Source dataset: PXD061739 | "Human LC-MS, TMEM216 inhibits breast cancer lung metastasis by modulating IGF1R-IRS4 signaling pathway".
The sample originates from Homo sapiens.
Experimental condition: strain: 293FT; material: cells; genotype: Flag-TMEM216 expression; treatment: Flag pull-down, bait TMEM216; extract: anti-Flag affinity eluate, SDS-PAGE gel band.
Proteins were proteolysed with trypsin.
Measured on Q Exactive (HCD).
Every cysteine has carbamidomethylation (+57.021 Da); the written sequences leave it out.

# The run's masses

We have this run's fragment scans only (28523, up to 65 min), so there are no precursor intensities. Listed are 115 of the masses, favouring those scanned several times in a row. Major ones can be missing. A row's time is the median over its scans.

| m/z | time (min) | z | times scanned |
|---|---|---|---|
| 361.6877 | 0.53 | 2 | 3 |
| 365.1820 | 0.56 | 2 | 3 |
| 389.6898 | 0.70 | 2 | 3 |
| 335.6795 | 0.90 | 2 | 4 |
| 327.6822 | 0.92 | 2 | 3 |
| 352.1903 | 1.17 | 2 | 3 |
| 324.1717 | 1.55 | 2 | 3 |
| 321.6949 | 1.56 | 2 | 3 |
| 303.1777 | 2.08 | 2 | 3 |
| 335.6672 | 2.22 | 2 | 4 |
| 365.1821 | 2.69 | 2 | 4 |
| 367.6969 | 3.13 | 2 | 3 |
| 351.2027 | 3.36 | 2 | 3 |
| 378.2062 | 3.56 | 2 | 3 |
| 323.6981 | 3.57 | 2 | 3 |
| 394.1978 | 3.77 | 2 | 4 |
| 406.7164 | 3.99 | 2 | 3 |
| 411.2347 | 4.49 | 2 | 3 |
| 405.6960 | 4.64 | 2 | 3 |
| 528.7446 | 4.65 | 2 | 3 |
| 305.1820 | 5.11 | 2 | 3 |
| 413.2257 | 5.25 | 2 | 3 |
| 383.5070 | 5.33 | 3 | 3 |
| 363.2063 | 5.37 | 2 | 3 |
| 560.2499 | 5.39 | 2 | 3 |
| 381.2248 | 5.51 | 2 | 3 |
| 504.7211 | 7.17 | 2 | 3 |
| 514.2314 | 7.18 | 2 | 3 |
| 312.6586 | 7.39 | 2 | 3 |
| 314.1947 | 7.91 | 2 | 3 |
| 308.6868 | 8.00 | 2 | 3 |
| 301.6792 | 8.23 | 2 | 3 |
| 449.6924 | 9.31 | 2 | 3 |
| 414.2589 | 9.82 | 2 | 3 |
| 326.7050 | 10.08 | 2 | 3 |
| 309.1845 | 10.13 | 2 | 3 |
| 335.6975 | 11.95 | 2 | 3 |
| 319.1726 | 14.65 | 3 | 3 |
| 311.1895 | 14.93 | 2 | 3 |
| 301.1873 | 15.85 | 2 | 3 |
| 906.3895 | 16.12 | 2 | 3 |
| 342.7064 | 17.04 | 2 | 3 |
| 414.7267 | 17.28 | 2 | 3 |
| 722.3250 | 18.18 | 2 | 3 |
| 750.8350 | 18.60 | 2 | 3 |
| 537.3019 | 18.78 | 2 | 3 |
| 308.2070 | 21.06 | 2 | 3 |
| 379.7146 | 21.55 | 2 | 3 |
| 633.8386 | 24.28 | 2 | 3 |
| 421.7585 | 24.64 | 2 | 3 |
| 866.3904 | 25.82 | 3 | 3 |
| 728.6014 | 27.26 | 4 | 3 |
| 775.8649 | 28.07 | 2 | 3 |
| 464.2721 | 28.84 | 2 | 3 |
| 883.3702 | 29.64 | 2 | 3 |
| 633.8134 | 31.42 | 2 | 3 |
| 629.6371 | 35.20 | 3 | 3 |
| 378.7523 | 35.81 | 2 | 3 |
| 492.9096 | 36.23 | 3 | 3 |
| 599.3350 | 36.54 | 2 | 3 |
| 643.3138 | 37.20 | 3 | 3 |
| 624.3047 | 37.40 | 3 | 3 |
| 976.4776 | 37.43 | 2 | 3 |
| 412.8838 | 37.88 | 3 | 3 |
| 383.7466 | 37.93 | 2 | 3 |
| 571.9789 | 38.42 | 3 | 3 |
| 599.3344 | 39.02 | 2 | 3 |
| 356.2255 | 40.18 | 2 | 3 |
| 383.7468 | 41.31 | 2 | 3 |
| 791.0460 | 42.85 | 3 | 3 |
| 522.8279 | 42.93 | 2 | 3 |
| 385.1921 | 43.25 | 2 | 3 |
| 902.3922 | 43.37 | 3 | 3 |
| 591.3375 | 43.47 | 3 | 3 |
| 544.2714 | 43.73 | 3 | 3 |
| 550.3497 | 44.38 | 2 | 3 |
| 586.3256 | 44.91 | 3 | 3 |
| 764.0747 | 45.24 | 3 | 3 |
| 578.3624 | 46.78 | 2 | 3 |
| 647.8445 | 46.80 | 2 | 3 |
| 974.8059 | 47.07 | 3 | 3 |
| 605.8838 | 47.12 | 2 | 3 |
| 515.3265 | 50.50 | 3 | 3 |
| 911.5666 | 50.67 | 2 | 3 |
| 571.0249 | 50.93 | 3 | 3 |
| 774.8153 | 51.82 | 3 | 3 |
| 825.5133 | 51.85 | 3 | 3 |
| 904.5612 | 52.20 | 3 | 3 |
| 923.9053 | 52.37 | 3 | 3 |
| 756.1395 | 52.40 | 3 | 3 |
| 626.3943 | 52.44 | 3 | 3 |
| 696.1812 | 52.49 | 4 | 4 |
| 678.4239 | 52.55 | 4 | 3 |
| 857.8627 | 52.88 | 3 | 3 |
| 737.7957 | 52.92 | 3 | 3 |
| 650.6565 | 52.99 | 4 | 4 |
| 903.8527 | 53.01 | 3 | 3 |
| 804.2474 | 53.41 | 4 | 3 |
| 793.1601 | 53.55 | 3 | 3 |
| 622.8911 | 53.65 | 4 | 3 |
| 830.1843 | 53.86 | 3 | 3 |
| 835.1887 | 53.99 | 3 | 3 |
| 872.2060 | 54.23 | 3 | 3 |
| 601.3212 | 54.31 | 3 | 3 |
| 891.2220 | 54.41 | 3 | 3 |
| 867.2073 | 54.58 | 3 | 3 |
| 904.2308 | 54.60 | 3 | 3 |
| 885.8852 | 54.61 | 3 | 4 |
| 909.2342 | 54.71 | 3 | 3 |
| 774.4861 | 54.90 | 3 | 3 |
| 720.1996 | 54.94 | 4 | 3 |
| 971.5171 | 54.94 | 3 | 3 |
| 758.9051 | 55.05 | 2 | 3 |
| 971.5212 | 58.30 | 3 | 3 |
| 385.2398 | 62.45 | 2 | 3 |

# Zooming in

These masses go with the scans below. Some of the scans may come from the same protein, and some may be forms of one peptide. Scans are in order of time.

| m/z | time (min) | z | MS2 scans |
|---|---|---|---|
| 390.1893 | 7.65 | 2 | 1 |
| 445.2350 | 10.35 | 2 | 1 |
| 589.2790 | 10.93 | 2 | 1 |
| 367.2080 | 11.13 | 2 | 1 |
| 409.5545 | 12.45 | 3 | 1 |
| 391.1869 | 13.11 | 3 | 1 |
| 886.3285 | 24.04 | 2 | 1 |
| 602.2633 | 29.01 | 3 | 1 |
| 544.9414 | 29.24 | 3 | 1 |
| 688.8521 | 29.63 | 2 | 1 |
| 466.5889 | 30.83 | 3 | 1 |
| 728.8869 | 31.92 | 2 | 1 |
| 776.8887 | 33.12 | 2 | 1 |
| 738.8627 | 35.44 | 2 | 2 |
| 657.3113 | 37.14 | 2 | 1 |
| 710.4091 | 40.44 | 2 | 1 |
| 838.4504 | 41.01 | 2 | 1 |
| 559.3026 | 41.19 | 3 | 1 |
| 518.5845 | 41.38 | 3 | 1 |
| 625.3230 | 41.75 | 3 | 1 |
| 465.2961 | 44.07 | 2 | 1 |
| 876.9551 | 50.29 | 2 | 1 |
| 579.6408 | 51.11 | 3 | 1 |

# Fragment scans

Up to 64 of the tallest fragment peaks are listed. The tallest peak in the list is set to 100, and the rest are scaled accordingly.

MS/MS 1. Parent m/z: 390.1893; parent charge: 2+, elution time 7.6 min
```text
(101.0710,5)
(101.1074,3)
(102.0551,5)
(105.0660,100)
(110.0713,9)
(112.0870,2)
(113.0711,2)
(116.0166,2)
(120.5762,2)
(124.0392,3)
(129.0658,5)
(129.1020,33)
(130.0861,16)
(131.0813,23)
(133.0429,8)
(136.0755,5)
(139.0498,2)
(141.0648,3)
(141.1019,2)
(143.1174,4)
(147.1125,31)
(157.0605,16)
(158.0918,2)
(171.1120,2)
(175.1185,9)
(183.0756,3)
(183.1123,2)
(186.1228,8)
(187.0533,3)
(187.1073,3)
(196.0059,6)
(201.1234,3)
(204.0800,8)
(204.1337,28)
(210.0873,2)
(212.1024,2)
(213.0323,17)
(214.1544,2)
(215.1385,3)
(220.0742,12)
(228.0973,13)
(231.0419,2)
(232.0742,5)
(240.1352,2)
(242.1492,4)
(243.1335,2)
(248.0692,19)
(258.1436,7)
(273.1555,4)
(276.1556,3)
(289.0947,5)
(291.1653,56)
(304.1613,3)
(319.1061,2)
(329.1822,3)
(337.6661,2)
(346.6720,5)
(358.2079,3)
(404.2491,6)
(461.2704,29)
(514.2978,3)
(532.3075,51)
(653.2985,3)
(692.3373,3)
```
Match: SCAGISGK
Probability: 99%
Marked peaks: {"int AG-CO": 101.0710, "Imm-K": 101.1074, "int AG": 129.0658, "y1-H2O+": 129.1020, "y1-NH3+": 130.0861, "Imm-C(cam)": 133.0429, "int GI-CO": 143.1174, "y1+": 147.1125, "int GI": 171.1120, "int IS-H2O": 183.1123, "y2-H2O+": 186.1228, "y2-NH3+": 187.1073, "int IS": 201.1234, "int CA-CO": 204.0800, "y2+": 204.1337, "a2+": 220.0742, "int CA": 232.0742, "int AGI": 242.1492, "b2+": 248.0692, "y6-NH3++": 258.1436, "y3-H2O+": 273.1555, "int CAG": 289.0947, "y3+": 291.1653, "b3+": 319.1061, "int AGIS": 329.1822, "y7-H2O++": 337.6661, "y7++": 346.6720, "y4+": 404.2491, "y5+": 461.2704, "y6-H2O+": 514.2978, "y6+": 532.3075, "y7+": 692.3373}

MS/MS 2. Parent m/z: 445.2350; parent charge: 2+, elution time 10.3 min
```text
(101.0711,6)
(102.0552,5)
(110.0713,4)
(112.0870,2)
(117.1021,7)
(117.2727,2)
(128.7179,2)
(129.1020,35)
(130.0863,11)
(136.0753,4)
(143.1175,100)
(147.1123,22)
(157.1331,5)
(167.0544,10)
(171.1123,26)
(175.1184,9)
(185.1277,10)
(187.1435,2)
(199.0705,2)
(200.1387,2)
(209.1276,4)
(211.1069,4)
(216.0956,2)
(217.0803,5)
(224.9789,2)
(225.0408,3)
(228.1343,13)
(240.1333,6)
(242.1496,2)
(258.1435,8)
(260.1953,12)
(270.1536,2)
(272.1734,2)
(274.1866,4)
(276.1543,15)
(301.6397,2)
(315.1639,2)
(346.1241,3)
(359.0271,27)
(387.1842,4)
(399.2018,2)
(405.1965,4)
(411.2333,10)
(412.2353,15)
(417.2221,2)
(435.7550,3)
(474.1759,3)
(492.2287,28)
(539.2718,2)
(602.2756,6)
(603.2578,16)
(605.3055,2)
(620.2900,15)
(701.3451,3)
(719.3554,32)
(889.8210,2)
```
Match: GIVQSEEK
Probability: 99%
Marked peaks: {"Imm-Q": 101.0711, "Imm-E": 102.0552, "y1-H2O+": 129.1020, "y1-NH3+": 130.0863, "a2+": 143.1175, "y1+": 147.1123, "b2+": 171.1123, "int SE-H2O": 199.0705, "int VQ-CO": 200.1387, "int QS": 216.0956, "int SE": 217.0803, "int VQ": 228.1343, "y2-H2O+": 258.1435, "y2+": 276.1543, "y5-H2O++": 301.6397, "int VQS": 315.1639, "int SEE": 346.1241, "y3-H2O+": 387.1842, "y3+": 405.1965, "y4+": 492.2287, "y5-H2O+": 602.2756, "y5-NH3+": 603.2578, "y5+": 620.2900, "y6-H2O+": 701.3451, "y6+": 719.3554}

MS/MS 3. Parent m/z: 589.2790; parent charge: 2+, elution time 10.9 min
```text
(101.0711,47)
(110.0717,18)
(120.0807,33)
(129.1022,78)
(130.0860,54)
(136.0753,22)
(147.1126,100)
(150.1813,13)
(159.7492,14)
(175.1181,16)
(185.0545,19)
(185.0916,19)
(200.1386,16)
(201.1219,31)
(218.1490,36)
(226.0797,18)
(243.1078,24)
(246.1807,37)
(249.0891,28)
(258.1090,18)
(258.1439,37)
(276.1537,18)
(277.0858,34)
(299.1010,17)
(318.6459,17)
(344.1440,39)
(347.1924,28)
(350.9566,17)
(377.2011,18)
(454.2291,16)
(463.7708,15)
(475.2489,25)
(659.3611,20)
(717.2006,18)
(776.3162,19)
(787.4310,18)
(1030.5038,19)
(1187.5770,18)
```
Match: M(ox)ENQALQEAK
Probability: 99%
Marked peaks: {"Imm-Q": 101.0711, "y1-H2O+": 129.1022, "y1-NH3+": 130.0860, "y1+": 147.1126, "y2-H2O+": 200.1386, "y2-NH3+": 201.1219, "y2+": 218.1490, "a2+": 249.0891, "b2+": 277.0858, "y3+": 347.1924, "y4+": 475.2489, "y6+": 659.3611, "y7+": 787.4310, "y9+": 1030.5038}

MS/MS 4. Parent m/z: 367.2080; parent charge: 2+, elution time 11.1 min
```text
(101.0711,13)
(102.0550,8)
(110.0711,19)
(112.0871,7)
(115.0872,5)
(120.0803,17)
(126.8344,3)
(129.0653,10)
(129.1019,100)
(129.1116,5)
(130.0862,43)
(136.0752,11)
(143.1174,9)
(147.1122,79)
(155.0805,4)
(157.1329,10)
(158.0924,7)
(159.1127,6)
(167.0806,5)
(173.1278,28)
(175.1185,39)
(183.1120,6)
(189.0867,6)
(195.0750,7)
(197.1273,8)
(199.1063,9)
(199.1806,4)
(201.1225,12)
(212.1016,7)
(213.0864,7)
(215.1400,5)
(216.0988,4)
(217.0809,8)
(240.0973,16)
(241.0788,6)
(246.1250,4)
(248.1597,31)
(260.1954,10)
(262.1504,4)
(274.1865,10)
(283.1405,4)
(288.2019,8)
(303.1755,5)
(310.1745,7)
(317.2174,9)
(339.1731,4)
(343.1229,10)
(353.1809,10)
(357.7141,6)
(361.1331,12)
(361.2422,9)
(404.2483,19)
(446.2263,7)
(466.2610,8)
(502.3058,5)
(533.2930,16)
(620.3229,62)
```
Match: ISESGIK
Probability: 99%
Marked peaks: {"Imm-E": 102.0550, "y1-H2O+": 129.1019, "y1-NH3+": 130.0862, "y1+": 147.1122, "a2+": 173.1278, "b2-H2O+": 183.1120, "b2+": 201.1225, "y2+": 260.1954, "y3+": 317.2174, "int SESG": 361.1331, "y4+": 404.2483, "y5+": 533.2930, "y6+": 620.3229}

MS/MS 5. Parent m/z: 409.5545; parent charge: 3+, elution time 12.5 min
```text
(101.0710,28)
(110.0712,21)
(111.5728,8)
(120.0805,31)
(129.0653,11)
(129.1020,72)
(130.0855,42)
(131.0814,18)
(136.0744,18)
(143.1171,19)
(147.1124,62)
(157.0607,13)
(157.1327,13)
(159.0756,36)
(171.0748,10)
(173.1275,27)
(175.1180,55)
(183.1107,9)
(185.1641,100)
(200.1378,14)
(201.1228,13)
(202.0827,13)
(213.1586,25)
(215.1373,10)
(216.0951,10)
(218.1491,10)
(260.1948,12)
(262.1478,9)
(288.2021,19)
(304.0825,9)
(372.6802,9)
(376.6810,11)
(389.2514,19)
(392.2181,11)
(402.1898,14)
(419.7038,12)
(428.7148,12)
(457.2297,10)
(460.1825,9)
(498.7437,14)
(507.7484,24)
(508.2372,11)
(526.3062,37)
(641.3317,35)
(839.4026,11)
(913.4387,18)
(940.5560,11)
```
Match: LVTGSQDHTLR
Probability: 99%
Marked peaks: {"Imm-Q": 101.0710, "Imm-H": 110.0712, "int TG-CO": 131.0814, "int TG": 159.0756, "int VT-CO": 173.1275, "y1+": 175.1180, "int VT-H2O": 183.1107, "a2+": 185.1641, "int VT": 201.1228, "b2+": 213.1586, "int TL": 215.1373, "int SQ": 216.0951, "y2+": 288.2021, "y3+": 389.2514, "b8++": 419.7038, "y7++": 428.7148, "y8++": 457.2297, "y9-H2O++": 498.7437, "y9++": 507.7484, "y4+": 526.3062, "y5+": 641.3317, "y7-NH3+": 839.4026, "y8+": 913.4387}

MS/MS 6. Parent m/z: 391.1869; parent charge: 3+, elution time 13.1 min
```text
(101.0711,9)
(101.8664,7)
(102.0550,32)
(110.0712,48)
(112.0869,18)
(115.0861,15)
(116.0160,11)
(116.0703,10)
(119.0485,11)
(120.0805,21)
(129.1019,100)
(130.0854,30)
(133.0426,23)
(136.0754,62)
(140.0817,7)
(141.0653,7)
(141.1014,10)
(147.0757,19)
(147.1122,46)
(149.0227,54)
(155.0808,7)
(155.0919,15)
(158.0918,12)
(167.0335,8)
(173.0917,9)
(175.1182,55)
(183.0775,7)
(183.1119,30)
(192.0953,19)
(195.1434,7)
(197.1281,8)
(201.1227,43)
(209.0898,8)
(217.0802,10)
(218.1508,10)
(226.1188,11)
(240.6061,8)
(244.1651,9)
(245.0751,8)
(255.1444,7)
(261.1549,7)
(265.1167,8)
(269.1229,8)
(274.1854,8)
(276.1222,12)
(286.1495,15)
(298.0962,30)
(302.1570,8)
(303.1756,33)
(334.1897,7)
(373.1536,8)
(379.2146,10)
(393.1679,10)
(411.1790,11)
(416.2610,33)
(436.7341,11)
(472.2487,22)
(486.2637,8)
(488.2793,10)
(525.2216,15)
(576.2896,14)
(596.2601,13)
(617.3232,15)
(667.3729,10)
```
Match: HCLNACIQR
Probability: 99%
Marked peaks: {"Imm-Q": 101.0711, "Imm-H": 110.0712, "Imm-R-NH3": 112.0869, "Imm-C(cam)": 133.0426, "y1-NH3+": 158.0918, "y1+": 175.1182, "y2-NH3+": 286.1495, "b2+": 298.0962, "y2+": 303.1756, "b3-H2O+": 393.1679, "b3+": 411.1790, "y3+": 416.2610, "b4+": 525.2216, "y4+": 576.2896, "b5+": 596.2601}

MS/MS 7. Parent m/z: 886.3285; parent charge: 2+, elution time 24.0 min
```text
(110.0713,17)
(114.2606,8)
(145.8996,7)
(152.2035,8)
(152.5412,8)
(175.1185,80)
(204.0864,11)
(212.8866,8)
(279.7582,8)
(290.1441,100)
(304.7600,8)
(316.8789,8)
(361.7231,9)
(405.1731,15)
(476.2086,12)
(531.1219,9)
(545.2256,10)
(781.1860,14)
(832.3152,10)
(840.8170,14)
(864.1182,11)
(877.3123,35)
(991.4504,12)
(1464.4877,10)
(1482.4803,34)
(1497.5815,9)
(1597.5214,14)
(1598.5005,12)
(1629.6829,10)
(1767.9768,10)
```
Match: no peptide assigned

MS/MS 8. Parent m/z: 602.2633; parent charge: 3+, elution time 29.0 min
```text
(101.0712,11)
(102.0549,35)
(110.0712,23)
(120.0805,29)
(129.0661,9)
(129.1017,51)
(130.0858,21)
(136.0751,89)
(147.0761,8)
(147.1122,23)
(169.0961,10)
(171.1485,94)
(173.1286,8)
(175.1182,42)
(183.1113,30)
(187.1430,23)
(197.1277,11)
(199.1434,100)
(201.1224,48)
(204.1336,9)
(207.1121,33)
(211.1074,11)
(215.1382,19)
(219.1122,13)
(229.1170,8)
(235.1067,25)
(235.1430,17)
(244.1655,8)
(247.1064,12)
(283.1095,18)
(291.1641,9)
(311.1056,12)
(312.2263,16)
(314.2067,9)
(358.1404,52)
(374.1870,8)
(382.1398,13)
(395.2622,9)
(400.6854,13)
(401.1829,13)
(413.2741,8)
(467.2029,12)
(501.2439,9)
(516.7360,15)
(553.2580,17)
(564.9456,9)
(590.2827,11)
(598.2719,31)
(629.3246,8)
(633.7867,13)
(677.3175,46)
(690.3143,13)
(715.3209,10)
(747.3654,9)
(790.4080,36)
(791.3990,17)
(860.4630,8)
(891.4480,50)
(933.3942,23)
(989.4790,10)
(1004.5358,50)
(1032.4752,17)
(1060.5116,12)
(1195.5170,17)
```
Match: EVM(ox)YAYVDQHDFSGK
Probability: 99%
Marked peaks: {"Imm-Q": 101.0712, "a1+": 102.0549, "Imm-H": 110.0712, "Imm-F": 120.0805, "y1-H2O+": 129.1017, "y1-NH3+": 130.0858, "Imm-Y": 136.0751, "y1+": 147.1122, "a2+": 201.1224, "y2+": 204.1336, "b2-H2O+": 211.1074, "b2+": 229.1170, "y3+": 291.1641, "b3-H2O+": 358.1404, "int M(ox)YA": 382.1398, "y7-H2O++": 400.6854, "y7-NH3++": 401.1829, "y8++": 467.2029, "y9++": 516.7360, "y5+": 553.2580, "y10++": 598.2719, "y11++": 633.7867, "y6+": 690.3143, "y12++": 715.3209, "y8+": 933.3942, "y9+": 1032.4752, "y10+": 1195.5170}

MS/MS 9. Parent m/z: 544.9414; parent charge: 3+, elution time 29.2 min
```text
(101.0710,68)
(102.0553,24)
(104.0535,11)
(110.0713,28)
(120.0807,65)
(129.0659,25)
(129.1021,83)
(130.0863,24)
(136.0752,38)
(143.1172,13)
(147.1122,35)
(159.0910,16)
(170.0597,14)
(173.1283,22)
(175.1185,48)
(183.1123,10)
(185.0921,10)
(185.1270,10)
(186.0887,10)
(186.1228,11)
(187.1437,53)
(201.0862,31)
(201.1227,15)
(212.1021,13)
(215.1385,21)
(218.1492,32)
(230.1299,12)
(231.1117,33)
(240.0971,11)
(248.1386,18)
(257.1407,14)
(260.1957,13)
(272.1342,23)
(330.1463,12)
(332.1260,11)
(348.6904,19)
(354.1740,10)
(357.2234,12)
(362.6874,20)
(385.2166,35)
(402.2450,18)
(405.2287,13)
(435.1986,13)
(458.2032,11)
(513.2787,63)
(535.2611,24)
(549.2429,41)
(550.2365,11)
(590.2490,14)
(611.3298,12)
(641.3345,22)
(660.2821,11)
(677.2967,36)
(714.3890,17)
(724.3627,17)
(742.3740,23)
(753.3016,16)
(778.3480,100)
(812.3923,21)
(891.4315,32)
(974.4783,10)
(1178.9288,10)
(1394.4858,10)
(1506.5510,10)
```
Match: RDIQQTLTQNMER
Probability: 99%
Marked peaks: {"Imm-Q": 101.0710, "Imm-E": 102.0553, "Imm-M": 104.0535, "y1+": 175.1185, "b4-H2O++": 248.1386, "b4++": 257.1407, "b2+": 272.1342, "y5-H2O++": 330.1463, "a3+": 357.2234, "b6-H2O++": 362.6874, "b3+": 385.2166, "y3+": 435.1986, "b4+": 513.2787, "y4+": 549.2429, "b5+": 641.3345, "y5-NH3+": 660.2821, "y5+": 677.2967, "a6+": 714.3890, "b6-H2O+": 724.3627, "b6+": 742.3740, "y6+": 778.3480, "y7+": 891.4315, "y8-H2O+": 974.4783}

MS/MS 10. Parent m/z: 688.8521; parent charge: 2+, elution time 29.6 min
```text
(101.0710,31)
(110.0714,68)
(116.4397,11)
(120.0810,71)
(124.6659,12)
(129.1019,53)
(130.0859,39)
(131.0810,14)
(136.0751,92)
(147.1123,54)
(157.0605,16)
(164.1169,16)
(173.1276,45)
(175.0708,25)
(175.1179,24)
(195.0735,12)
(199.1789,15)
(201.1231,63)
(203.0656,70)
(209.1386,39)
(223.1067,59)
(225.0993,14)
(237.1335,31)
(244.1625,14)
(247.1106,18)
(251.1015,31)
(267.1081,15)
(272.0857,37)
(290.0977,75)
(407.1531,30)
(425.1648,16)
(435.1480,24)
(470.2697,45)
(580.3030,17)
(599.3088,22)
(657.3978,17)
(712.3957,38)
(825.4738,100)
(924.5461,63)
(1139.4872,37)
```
Match: SDSYVLLEHSVK
Probability: 90%
Marked peaks: {"Imm-H": 110.0714, "y1-H2O+": 129.1019, "y1-NH3+": 130.0859, "Imm-Y": 136.0751, "y1+": 147.1123, "a2+": 175.0708, "b2+": 203.0656, "int SY-CO": 223.1067, "int HS": 225.0993, "int SY": 251.1015, "int EH": 267.1081, "b3-H2O+": 272.0857, "b3+": 290.0977, "b4-H2O+": 435.1480, "y4+": 470.2697, "y5+": 599.3088, "y6+": 712.3957, "y7+": 825.4738, "y8+": 924.5461}

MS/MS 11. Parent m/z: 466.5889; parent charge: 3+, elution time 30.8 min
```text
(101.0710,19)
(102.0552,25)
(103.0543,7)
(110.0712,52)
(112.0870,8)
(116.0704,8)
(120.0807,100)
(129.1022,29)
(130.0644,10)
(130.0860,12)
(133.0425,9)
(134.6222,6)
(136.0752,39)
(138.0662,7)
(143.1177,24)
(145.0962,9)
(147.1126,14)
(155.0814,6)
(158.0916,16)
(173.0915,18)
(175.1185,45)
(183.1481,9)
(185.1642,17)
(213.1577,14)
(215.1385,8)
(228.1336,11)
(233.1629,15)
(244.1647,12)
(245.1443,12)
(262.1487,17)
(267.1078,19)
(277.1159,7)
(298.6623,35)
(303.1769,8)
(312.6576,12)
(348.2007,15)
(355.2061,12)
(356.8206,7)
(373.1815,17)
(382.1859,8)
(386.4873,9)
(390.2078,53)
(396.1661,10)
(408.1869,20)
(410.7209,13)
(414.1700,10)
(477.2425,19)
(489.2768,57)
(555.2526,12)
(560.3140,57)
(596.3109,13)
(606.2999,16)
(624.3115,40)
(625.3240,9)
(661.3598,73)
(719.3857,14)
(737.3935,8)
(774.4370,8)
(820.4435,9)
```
Match: PLHEFITAVQSR
Probability: 99%
Marked peaks: {"Imm-Q": 101.0710, "Imm-E": 102.0552, "Imm-H": 110.0712, "Imm-R-NH3": 112.0870, "Imm-F": 120.0807, "int TA-CO": 145.0962, "int TA-H2O": 155.0814, "y1-NH3+": 158.0916, "int TA": 173.0915, "y1+": 175.1185, "a2+": 183.1481, "int IT": 215.1385, "int VQ": 228.1336, "y4++": 245.1443, "y2+": 262.1487, "int HE": 267.1078, "int EF": 277.1159, "b5++": 312.6576, "b3+": 348.2007, "y3-NH3+": 373.1815, "y3+": 390.2078, "b7-H2O++": 410.7209, "b4+": 477.2425, "y4+": 489.2768, "y5+": 560.3140, "b5-H2O+": 606.2999, "b5+": 624.3115, "y6+": 661.3598, "b6-H2O+": 719.3857, "b6+": 737.3935, "y7+": 774.4370}

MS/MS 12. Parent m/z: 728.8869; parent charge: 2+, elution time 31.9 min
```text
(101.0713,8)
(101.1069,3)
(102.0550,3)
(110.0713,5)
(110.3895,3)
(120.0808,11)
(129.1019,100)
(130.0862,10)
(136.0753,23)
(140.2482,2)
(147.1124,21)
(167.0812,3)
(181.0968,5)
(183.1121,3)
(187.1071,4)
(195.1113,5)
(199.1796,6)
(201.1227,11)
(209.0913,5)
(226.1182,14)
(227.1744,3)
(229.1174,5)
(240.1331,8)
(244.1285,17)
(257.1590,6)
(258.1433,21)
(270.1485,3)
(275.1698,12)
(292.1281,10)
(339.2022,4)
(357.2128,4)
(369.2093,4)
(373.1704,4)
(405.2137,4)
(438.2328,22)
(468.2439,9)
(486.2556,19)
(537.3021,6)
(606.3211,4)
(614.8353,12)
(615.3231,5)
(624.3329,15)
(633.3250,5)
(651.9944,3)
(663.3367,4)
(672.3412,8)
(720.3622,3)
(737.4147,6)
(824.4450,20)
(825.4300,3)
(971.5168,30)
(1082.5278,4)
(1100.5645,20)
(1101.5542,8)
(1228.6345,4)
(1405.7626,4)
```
Match: KEVELNELEPEK
Probability: 55%
Marked peaks: {"a1+": 101.1069, "Imm-E": 102.0550, "y1-H2O+": 129.1019, "y1-NH3+": 130.0862, "y1+": 147.1124, "b2-H2O+": 240.1331, "b2+": 258.1433, "b3-H2O+": 339.2022, "b3+": 357.2128, "b4-H2O+": 468.2439, "b4+": 486.2556, "y5+": 615.3231, "prec-NH3++": 720.3622, "y8+": 971.5168, "y9-H2O+": 1082.5278, "y9+": 1100.5645}

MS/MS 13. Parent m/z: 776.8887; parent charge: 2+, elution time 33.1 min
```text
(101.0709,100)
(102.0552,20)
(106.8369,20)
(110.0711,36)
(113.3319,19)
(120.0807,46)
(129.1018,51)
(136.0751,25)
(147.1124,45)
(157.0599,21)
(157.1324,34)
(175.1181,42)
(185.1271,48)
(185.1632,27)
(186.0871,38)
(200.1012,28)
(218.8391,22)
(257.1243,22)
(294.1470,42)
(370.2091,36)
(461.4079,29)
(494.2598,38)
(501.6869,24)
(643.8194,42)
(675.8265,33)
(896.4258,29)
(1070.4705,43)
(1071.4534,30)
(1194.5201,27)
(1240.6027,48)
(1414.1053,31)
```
Match: IAQGLSSESWSIM(ox)K
Probability: 99%
Marked peaks: {"Imm-Q": 101.0709, "Imm-E": 102.0552, "y1-H2O+": 129.1018, "y1+": 147.1124, "a2+": 157.1324, "b2+": 185.1271, "int AQG": 257.1243, "y2+": 294.1470, "b4+": 370.2091, "y4+": 494.2598, "y12-H2O++": 675.8265, "y7+": 896.4258, "y9+": 1070.4705, "y11+": 1240.6027}

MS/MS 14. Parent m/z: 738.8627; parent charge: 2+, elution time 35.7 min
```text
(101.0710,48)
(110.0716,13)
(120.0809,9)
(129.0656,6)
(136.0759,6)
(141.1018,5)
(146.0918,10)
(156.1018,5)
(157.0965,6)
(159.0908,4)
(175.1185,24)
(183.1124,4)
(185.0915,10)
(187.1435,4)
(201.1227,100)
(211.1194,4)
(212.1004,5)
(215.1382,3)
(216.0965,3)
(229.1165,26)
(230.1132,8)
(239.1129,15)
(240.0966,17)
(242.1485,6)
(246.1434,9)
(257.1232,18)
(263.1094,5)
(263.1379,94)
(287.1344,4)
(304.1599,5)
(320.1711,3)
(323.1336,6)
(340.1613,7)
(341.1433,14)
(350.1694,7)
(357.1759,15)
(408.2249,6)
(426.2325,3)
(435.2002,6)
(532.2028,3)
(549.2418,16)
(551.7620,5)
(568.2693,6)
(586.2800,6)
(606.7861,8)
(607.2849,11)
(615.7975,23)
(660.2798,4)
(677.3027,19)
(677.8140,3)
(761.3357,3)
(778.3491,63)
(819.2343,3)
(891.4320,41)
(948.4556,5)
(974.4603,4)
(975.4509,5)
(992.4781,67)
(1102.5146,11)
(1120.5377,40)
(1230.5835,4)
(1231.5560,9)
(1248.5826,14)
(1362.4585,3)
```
Relative to scan 9, the neutral mass is about 156.09 Da lighter. Recurring here: scan 9's y1+, y3+, y4+, y5+, y6+ and y7+. Shifted by that mass: scan 9's b6+ to 586.2800 (b5+ here).
Match: DIQQTLTQNMER
Probability: 90%
Marked peaks: {"Imm-Q": 101.0710, "y1+": 175.1185, "int TL-CO": 187.1435, "a2+": 201.1227, "int QT-H2O": 212.1004, "int TL": 215.1382, "b2+": 229.1165, "int QT": 230.1132, "int IQ": 242.1485, "int QQ": 257.1232, "y2-NH3+": 287.1344, "y2+": 304.1599, "b3+": 357.1759, "y3+": 435.2002, "y4+": 549.2418, "y9-H2O++": 551.7620, "b5-H2O+": 568.2693, "b5+": 586.2800, "y10-H2O++": 615.7975, "y5-NH3+": 660.2798, "y5+": 677.3027, "y6+": 778.3491, "y7+": 891.4320, "y8-H2O+": 974.4603, "y8-NH3+": 975.4509, "y8+": 992.4781, "y9+": 1120.5377, "y10-H2O+": 1230.5835}

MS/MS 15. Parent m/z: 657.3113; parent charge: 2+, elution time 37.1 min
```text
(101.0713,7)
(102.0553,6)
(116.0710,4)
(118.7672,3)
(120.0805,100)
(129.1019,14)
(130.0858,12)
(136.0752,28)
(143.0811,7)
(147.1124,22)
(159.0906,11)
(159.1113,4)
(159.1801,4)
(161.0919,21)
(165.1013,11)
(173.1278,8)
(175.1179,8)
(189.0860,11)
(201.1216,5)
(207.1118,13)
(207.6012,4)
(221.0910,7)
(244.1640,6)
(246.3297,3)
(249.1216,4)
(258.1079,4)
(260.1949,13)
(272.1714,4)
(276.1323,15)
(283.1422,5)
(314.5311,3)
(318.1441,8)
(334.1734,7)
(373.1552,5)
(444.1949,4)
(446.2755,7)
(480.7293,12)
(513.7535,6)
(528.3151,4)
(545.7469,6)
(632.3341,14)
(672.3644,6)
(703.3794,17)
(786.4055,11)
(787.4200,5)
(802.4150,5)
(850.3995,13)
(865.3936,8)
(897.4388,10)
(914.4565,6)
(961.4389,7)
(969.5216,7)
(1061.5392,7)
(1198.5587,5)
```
Match: TSFQM(ox)AGEWLK
Probability: 99%
Marked peaks: {"Imm-Q": 101.0713, "Imm-E": 102.0553, "Imm-F": 120.0805, "y1-H2O+": 129.1019, "y1-NH3+": 130.0858, "y1+": 147.1124, "Imm-W": 159.0906, "a2+": 161.0919, "b2+": 189.0860, "int AGE": 258.1079, "y2+": 260.1949, "int FQ": 276.1323, "b3-H2O+": 318.1441, "y3+": 446.2755, "y8-H2O++": 480.7293, "y5+": 632.3341, "y6+": 703.3794, "y7-CH4SO+": 786.4055, "y7+": 850.3995, "y8-NH3+": 961.4389, "y9-CH4SO+": 1061.5392}

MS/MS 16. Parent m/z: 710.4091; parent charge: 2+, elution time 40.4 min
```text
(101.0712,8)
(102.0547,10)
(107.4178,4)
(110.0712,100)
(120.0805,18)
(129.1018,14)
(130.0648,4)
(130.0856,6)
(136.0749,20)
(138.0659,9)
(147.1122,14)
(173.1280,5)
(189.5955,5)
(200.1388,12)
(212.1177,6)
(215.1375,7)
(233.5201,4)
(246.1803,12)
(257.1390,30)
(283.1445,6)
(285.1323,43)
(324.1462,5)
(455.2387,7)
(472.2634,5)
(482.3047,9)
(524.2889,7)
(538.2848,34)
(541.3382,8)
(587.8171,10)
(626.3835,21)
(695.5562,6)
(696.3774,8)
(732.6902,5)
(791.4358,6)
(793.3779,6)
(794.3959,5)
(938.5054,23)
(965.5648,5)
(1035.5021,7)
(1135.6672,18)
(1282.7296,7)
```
Match: HFGLQILEHVVK
Probability: 99%
Marked peaks: {"Imm-Q": 101.0712, "Imm-E": 102.0547, "Imm-H": 110.0712, "Imm-F": 120.0805, "y1-H2O+": 129.1018, "y1-NH3+": 130.0856, "y1+": 147.1122, "y2+": 246.1803, "a2+": 257.1390, "b2+": 285.1323, "b3-H2O+": 324.1462, "b4+": 455.2387, "y4+": 482.3047, "b9++": 538.2848, "b10++": 587.8171, "b6+": 696.3774, "b7-H2O+": 791.4358, "b8+": 938.5054, "y8+": 965.5648, "y10+": 1135.6672, "y11+": 1282.7296}

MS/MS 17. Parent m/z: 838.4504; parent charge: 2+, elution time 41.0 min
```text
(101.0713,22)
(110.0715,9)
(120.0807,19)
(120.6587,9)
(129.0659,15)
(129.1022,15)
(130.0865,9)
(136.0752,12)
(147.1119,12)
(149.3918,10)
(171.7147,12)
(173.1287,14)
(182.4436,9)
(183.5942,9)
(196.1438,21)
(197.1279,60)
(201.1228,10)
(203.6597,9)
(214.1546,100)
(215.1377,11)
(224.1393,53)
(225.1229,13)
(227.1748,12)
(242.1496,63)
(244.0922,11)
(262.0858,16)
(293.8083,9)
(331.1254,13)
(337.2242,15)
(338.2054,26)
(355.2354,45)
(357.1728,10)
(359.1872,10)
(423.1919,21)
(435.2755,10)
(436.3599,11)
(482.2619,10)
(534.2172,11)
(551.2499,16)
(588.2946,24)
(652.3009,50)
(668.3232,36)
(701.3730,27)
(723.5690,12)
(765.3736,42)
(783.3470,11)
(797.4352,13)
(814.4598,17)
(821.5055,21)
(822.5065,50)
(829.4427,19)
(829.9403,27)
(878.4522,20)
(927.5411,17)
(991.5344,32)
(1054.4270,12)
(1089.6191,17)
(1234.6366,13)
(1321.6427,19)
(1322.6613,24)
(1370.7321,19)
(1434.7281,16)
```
Match: QLLSNELLLTQM(ox)EK
Probability: 99%
Marked peaks: {"a1+": 101.0713, "y1-H2O+": 129.1022, "y1-NH3+": 130.0865, "y1+": 147.1119, "int LS-CO": 173.1287, "int LT-H2O": 197.1279, "int LS": 201.1228, "a2+": 214.1546, "int LT": 215.1377, "b2-H2O+": 224.1393, "b2-NH3+": 225.1229, "int LL": 227.1748, "b2+": 242.1496, "int NE": 244.0922, "int SNE": 331.1254, "b3-H2O+": 337.2242, "b3-NH3+": 338.2054, "b3+": 355.2354, "int NEL": 357.1728, "y3+": 423.1919, "y4-NH3+": 534.2172, "y4+": 551.2499, "y5-CH4SO+": 588.2946, "y5+": 652.3009, "b6-NH3+": 668.3232, "y6+": 765.3736, "y7-CH4SO+": 814.4598, "prec-H2O++": 829.4427, "prec-NH3++": 829.9403, "y7+": 878.4522, "y8-CH4SO+": 927.5411, "y8+": 991.5344, "y10+": 1234.6366, "y11+": 1321.6427, "y12+": 1434.7281}

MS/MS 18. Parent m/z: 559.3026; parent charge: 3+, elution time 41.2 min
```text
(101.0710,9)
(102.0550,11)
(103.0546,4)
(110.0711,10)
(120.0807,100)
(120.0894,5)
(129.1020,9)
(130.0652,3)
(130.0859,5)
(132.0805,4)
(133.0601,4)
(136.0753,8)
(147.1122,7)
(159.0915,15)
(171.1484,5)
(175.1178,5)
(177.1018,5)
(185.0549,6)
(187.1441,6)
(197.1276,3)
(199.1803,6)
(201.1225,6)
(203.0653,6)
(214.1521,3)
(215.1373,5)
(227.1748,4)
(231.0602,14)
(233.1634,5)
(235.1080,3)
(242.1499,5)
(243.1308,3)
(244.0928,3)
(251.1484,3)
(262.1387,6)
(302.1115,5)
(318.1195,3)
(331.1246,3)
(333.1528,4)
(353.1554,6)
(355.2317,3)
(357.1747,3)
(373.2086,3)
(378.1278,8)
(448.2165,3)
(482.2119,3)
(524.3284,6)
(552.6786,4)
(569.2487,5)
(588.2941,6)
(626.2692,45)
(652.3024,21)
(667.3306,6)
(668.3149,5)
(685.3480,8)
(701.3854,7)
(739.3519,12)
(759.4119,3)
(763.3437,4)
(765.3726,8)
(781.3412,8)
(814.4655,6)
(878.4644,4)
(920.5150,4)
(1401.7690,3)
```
Same neutral mass as scan 17, in a different charge state and at about the same time. The peaks in common include scan 17's b2+, b3+, y1+, y5+, y6+ and y7+.
Match: QLLSNELLLTQM(ox)EK
Probability: 99%
Marked peaks: {"a1+": 101.0710, "Imm-E": 102.0550, "y1-H2O+": 129.1020, "y1-NH3+": 130.0859, "y1+": 147.1122, "a2+": 214.1521, "b2+": 242.1499, "b3+": 355.2317, "y5-CH4SO+": 588.2941, "y5+": 652.3024, "b6-H2O+": 667.3306, "b6-NH3+": 668.3149, "b6+": 685.3480, "y6+": 765.3726, "y7-CH4SO+": 814.4655, "y7+": 878.4644}
Likely also present: DDFLGSFCR [z=2] - y1+ 175.1178, b2+ 231.0602, b3+ 378.1278, y4+ 569.2487, y5+ 626.2692, y6+ 739.3519

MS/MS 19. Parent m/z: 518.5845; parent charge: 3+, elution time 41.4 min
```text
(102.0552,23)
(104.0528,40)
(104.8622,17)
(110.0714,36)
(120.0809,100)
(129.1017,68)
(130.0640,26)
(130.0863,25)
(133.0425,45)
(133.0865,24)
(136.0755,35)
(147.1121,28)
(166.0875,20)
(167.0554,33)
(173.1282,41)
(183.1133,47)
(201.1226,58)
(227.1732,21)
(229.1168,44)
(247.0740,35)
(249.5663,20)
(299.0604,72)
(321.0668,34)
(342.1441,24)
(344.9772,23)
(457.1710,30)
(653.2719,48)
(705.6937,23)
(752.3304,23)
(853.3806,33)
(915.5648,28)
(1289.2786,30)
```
Match: EVMDLITVCCVSK
Probability: 90%
Marked peaks: {"a1+": 102.0552, "Imm-M": 104.0528, "y1-H2O+": 129.1017, "y1-NH3+": 130.0863, "Imm-C(cam)": 133.0425, "y1+": 147.1121, "a2+": 201.1226, "b2+": 229.1168, "b3-H2O+": 342.1441, "b4-H2O+": 457.1710, "y5+": 653.2719, "y6+": 752.3304, "y7+": 853.3806}

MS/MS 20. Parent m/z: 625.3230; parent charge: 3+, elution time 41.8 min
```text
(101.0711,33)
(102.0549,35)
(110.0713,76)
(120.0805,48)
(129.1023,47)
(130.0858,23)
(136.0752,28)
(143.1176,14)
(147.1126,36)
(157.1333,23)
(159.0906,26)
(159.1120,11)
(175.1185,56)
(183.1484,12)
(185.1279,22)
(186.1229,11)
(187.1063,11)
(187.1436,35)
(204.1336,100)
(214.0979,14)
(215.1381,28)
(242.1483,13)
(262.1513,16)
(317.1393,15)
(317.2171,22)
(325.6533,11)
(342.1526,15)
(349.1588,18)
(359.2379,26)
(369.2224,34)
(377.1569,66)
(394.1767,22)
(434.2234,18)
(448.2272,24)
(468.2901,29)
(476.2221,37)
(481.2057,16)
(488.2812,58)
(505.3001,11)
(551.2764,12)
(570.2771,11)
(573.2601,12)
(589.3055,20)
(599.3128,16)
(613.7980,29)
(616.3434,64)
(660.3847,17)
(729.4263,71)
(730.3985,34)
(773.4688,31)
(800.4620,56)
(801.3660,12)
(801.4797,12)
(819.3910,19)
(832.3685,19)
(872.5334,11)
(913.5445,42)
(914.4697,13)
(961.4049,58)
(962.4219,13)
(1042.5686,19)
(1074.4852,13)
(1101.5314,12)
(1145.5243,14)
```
Match: FGHYQQAELALQEAIR
Probability: 99%
Marked peaks: {"Imm-Q": 101.0711, "Imm-E": 102.0549, "Imm-H": 110.0713, "Imm-F": 120.0805, "Imm-Y": 136.0752, "int LA-CO": 157.1333, "y1+": 175.1185, "int LA": 185.1279, "int LQ": 242.1483, "b5++": 317.1393, "b3+": 342.1526, "y3+": 359.2379, "b8++": 481.2057, "y4+": 488.2812, "b10++": 573.2601, "y5-NH3+": 599.3128, "y5+": 616.3434, "y6+": 729.4263, "y7+": 800.4620, "b7+": 832.3685, "y8+": 913.5445, "b8+": 961.4049, "y9+": 1042.5686, "b9+": 1074.4852, "b10+": 1145.5243}

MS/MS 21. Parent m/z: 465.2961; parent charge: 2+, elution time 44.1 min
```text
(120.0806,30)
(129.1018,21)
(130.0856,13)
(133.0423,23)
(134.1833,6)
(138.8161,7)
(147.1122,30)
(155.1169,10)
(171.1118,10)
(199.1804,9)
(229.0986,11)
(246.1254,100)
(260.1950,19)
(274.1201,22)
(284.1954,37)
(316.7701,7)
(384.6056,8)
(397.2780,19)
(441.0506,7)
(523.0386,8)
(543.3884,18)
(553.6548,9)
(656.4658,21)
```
Match: CLIGIIIK
Probability: 98%
Marked peaks: {"y1-H2O+": 129.1018, "y1-NH3+": 130.0856, "a1+": 133.0423, "y1+": 147.1122, "int IG": 171.1118, "a2+": 246.1254, "y2+": 260.1950, "b2+": 274.1201, "int LIG": 284.1954, "int LIGI": 397.2780, "y5+": 543.3884, "y6+": 656.4658}

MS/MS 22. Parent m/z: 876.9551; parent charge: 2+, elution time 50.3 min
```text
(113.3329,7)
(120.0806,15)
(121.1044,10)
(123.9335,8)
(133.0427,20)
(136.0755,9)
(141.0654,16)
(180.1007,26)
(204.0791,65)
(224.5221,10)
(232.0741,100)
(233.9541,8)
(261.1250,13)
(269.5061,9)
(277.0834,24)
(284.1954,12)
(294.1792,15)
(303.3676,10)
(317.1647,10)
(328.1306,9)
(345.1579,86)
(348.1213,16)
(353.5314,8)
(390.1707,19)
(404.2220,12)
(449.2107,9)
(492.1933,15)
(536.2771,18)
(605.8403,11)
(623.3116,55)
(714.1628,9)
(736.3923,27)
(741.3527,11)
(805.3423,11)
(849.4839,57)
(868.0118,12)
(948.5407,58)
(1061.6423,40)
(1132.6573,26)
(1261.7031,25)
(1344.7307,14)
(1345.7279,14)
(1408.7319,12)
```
Match: CALM(ox)EALVLISNQFK
Probability: 99%
Marked peaks: {"Imm-F": 120.0806, "a1+": 133.0427, "a2+": 204.0791, "b2+": 232.0741, "int LM(ox)": 261.1250, "int M(ox)E": 277.0834, "int ALV": 284.1954, "y2+": 294.1792, "a3+": 317.1647, "b3+": 345.1579, "int M(ox)EA": 348.1213, "b4+": 492.1933, "y4+": 536.2771, "y5+": 623.3116, "y6+": 736.3923, "b7-CH4SO+": 741.3527, "b7+": 805.3423, "y7+": 849.4839, "y8+": 948.5407, "y9+": 1061.6423, "y10+": 1132.6573, "y11+": 1261.7031, "y12+": 1408.7319}

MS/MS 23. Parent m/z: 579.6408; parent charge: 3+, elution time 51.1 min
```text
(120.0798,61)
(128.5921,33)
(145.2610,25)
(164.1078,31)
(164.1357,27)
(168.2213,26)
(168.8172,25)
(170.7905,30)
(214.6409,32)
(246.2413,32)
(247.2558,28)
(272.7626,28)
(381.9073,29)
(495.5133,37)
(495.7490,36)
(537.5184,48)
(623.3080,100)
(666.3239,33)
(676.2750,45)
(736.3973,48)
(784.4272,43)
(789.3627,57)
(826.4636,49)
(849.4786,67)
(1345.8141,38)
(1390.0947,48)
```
Compared with scan 22, the neutral mass is about 16.00 Da lighter. Shared peaks include that scan's y5+, y6+ and y7+. Moved by the same mass: that scan's b7+ to 789.3627.
Match: CALMEALVLISNQFK
Probability: 90%
Marked peaks: {"Imm-F": 120.0798, "y5+": 623.3080, "b6+": 676.2750, "y6+": 736.3973, "b7+": 789.3627, "y7+": 849.4786}

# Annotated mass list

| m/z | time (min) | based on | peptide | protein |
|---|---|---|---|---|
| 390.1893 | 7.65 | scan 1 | SCAGISGK | KDELR2 (or a close relative) |
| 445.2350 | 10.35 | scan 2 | GIVQSEEK | EXOC4 |
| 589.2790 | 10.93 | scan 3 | M(ox)ENQALQEAK | ARFGEF1 |
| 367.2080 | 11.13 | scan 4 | ISESGIK | EXOC4 |
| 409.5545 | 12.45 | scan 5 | LVTGSQDHTLR | SCAP |
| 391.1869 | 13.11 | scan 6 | HCLNACIQR | NCAPG2 |
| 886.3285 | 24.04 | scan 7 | not assigned | - |
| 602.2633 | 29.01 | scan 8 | EVM(ox)YAYVDQHDFSGK | ARFGEF1 |
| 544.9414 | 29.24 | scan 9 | RDIQQTLTQNMER | XPO5 |
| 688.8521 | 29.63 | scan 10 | SDSYVLLEHSVK | ANAPC5 |
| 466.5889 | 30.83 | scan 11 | PLHEFITAVQSR | NCAPG2 |
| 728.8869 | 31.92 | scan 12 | KEVELNELEPEK (uncertain) | SLC3A2, if the peptide is right |
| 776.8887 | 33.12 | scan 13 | IAQGLSSESWSIM(ox)K | SCAP |
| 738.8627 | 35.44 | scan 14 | DIQQTLTQNMER | XPO5 |
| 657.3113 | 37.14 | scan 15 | TSFQM(ox)AGEWLK | XPO5 |
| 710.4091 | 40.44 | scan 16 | HFGLQILEHVVK | XPO5 |
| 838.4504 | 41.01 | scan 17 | QLLSNELLLTQM(ox)EK | XPO5 |
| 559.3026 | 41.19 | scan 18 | QLLSNELLLTQM(ox)EK | XPO5 |
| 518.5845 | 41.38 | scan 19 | EVMDLITVCCVSK | XPO5 |
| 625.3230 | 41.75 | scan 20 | FGHYQQAELALQEAIR | ANAPC5 |
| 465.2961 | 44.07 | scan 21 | CLIGIIIK | NCAPG2 |
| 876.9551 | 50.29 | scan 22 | CALM(ox)EALVLISNQFK | XPO5 |
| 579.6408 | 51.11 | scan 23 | CALMEALVLISNQFK | XPO5 |

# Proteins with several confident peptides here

- Scans 2 and 4: 2 peptides of Exocyst complex component 4 (EXOC4, Q96A65). These scans cover residues 625-632 and 862-868 of its 974 residues.
- Scans 3 and 8: 2 peptides of Brefeldin A-inhibited guanine nucleotide-exchange protein 1 (ARFGEF1, Q9Y6D6). These scans cover residues 209-218 and 761-775 of its 1849 residues.
- Scans 5 and 13: 2 peptides of Sterol regulatory element-binding protein cleavage-activating protein (SCAP, Q12770). These scans cover residues 381-394 and 1092-1102 of its 1279 residues.
- Scans 6, 11 and 21: 3 peptides of Condensin-2 complex subunit G2 (NCAPG2, Q86XI2). These scans cover residues 576-584, 986-997 and 1047-1054 of its 1143 residues.
- Scans 9, 14, 15, 16, 17, 18, 19, 22 and 23: 7 peptides of Exportin-5 (XPO5, Q9HAV4). These scans cover residues 65-76, 176-188, 457-467, 632-660 and 968-980 of its 1204 residues.
- Scans 10 and 20: 2 peptides of Anaphase-promoting complex subunit 5 (ANAPC5, Q9UJX4). These scans cover residues 314-329 and 355-366 of its 755 residues.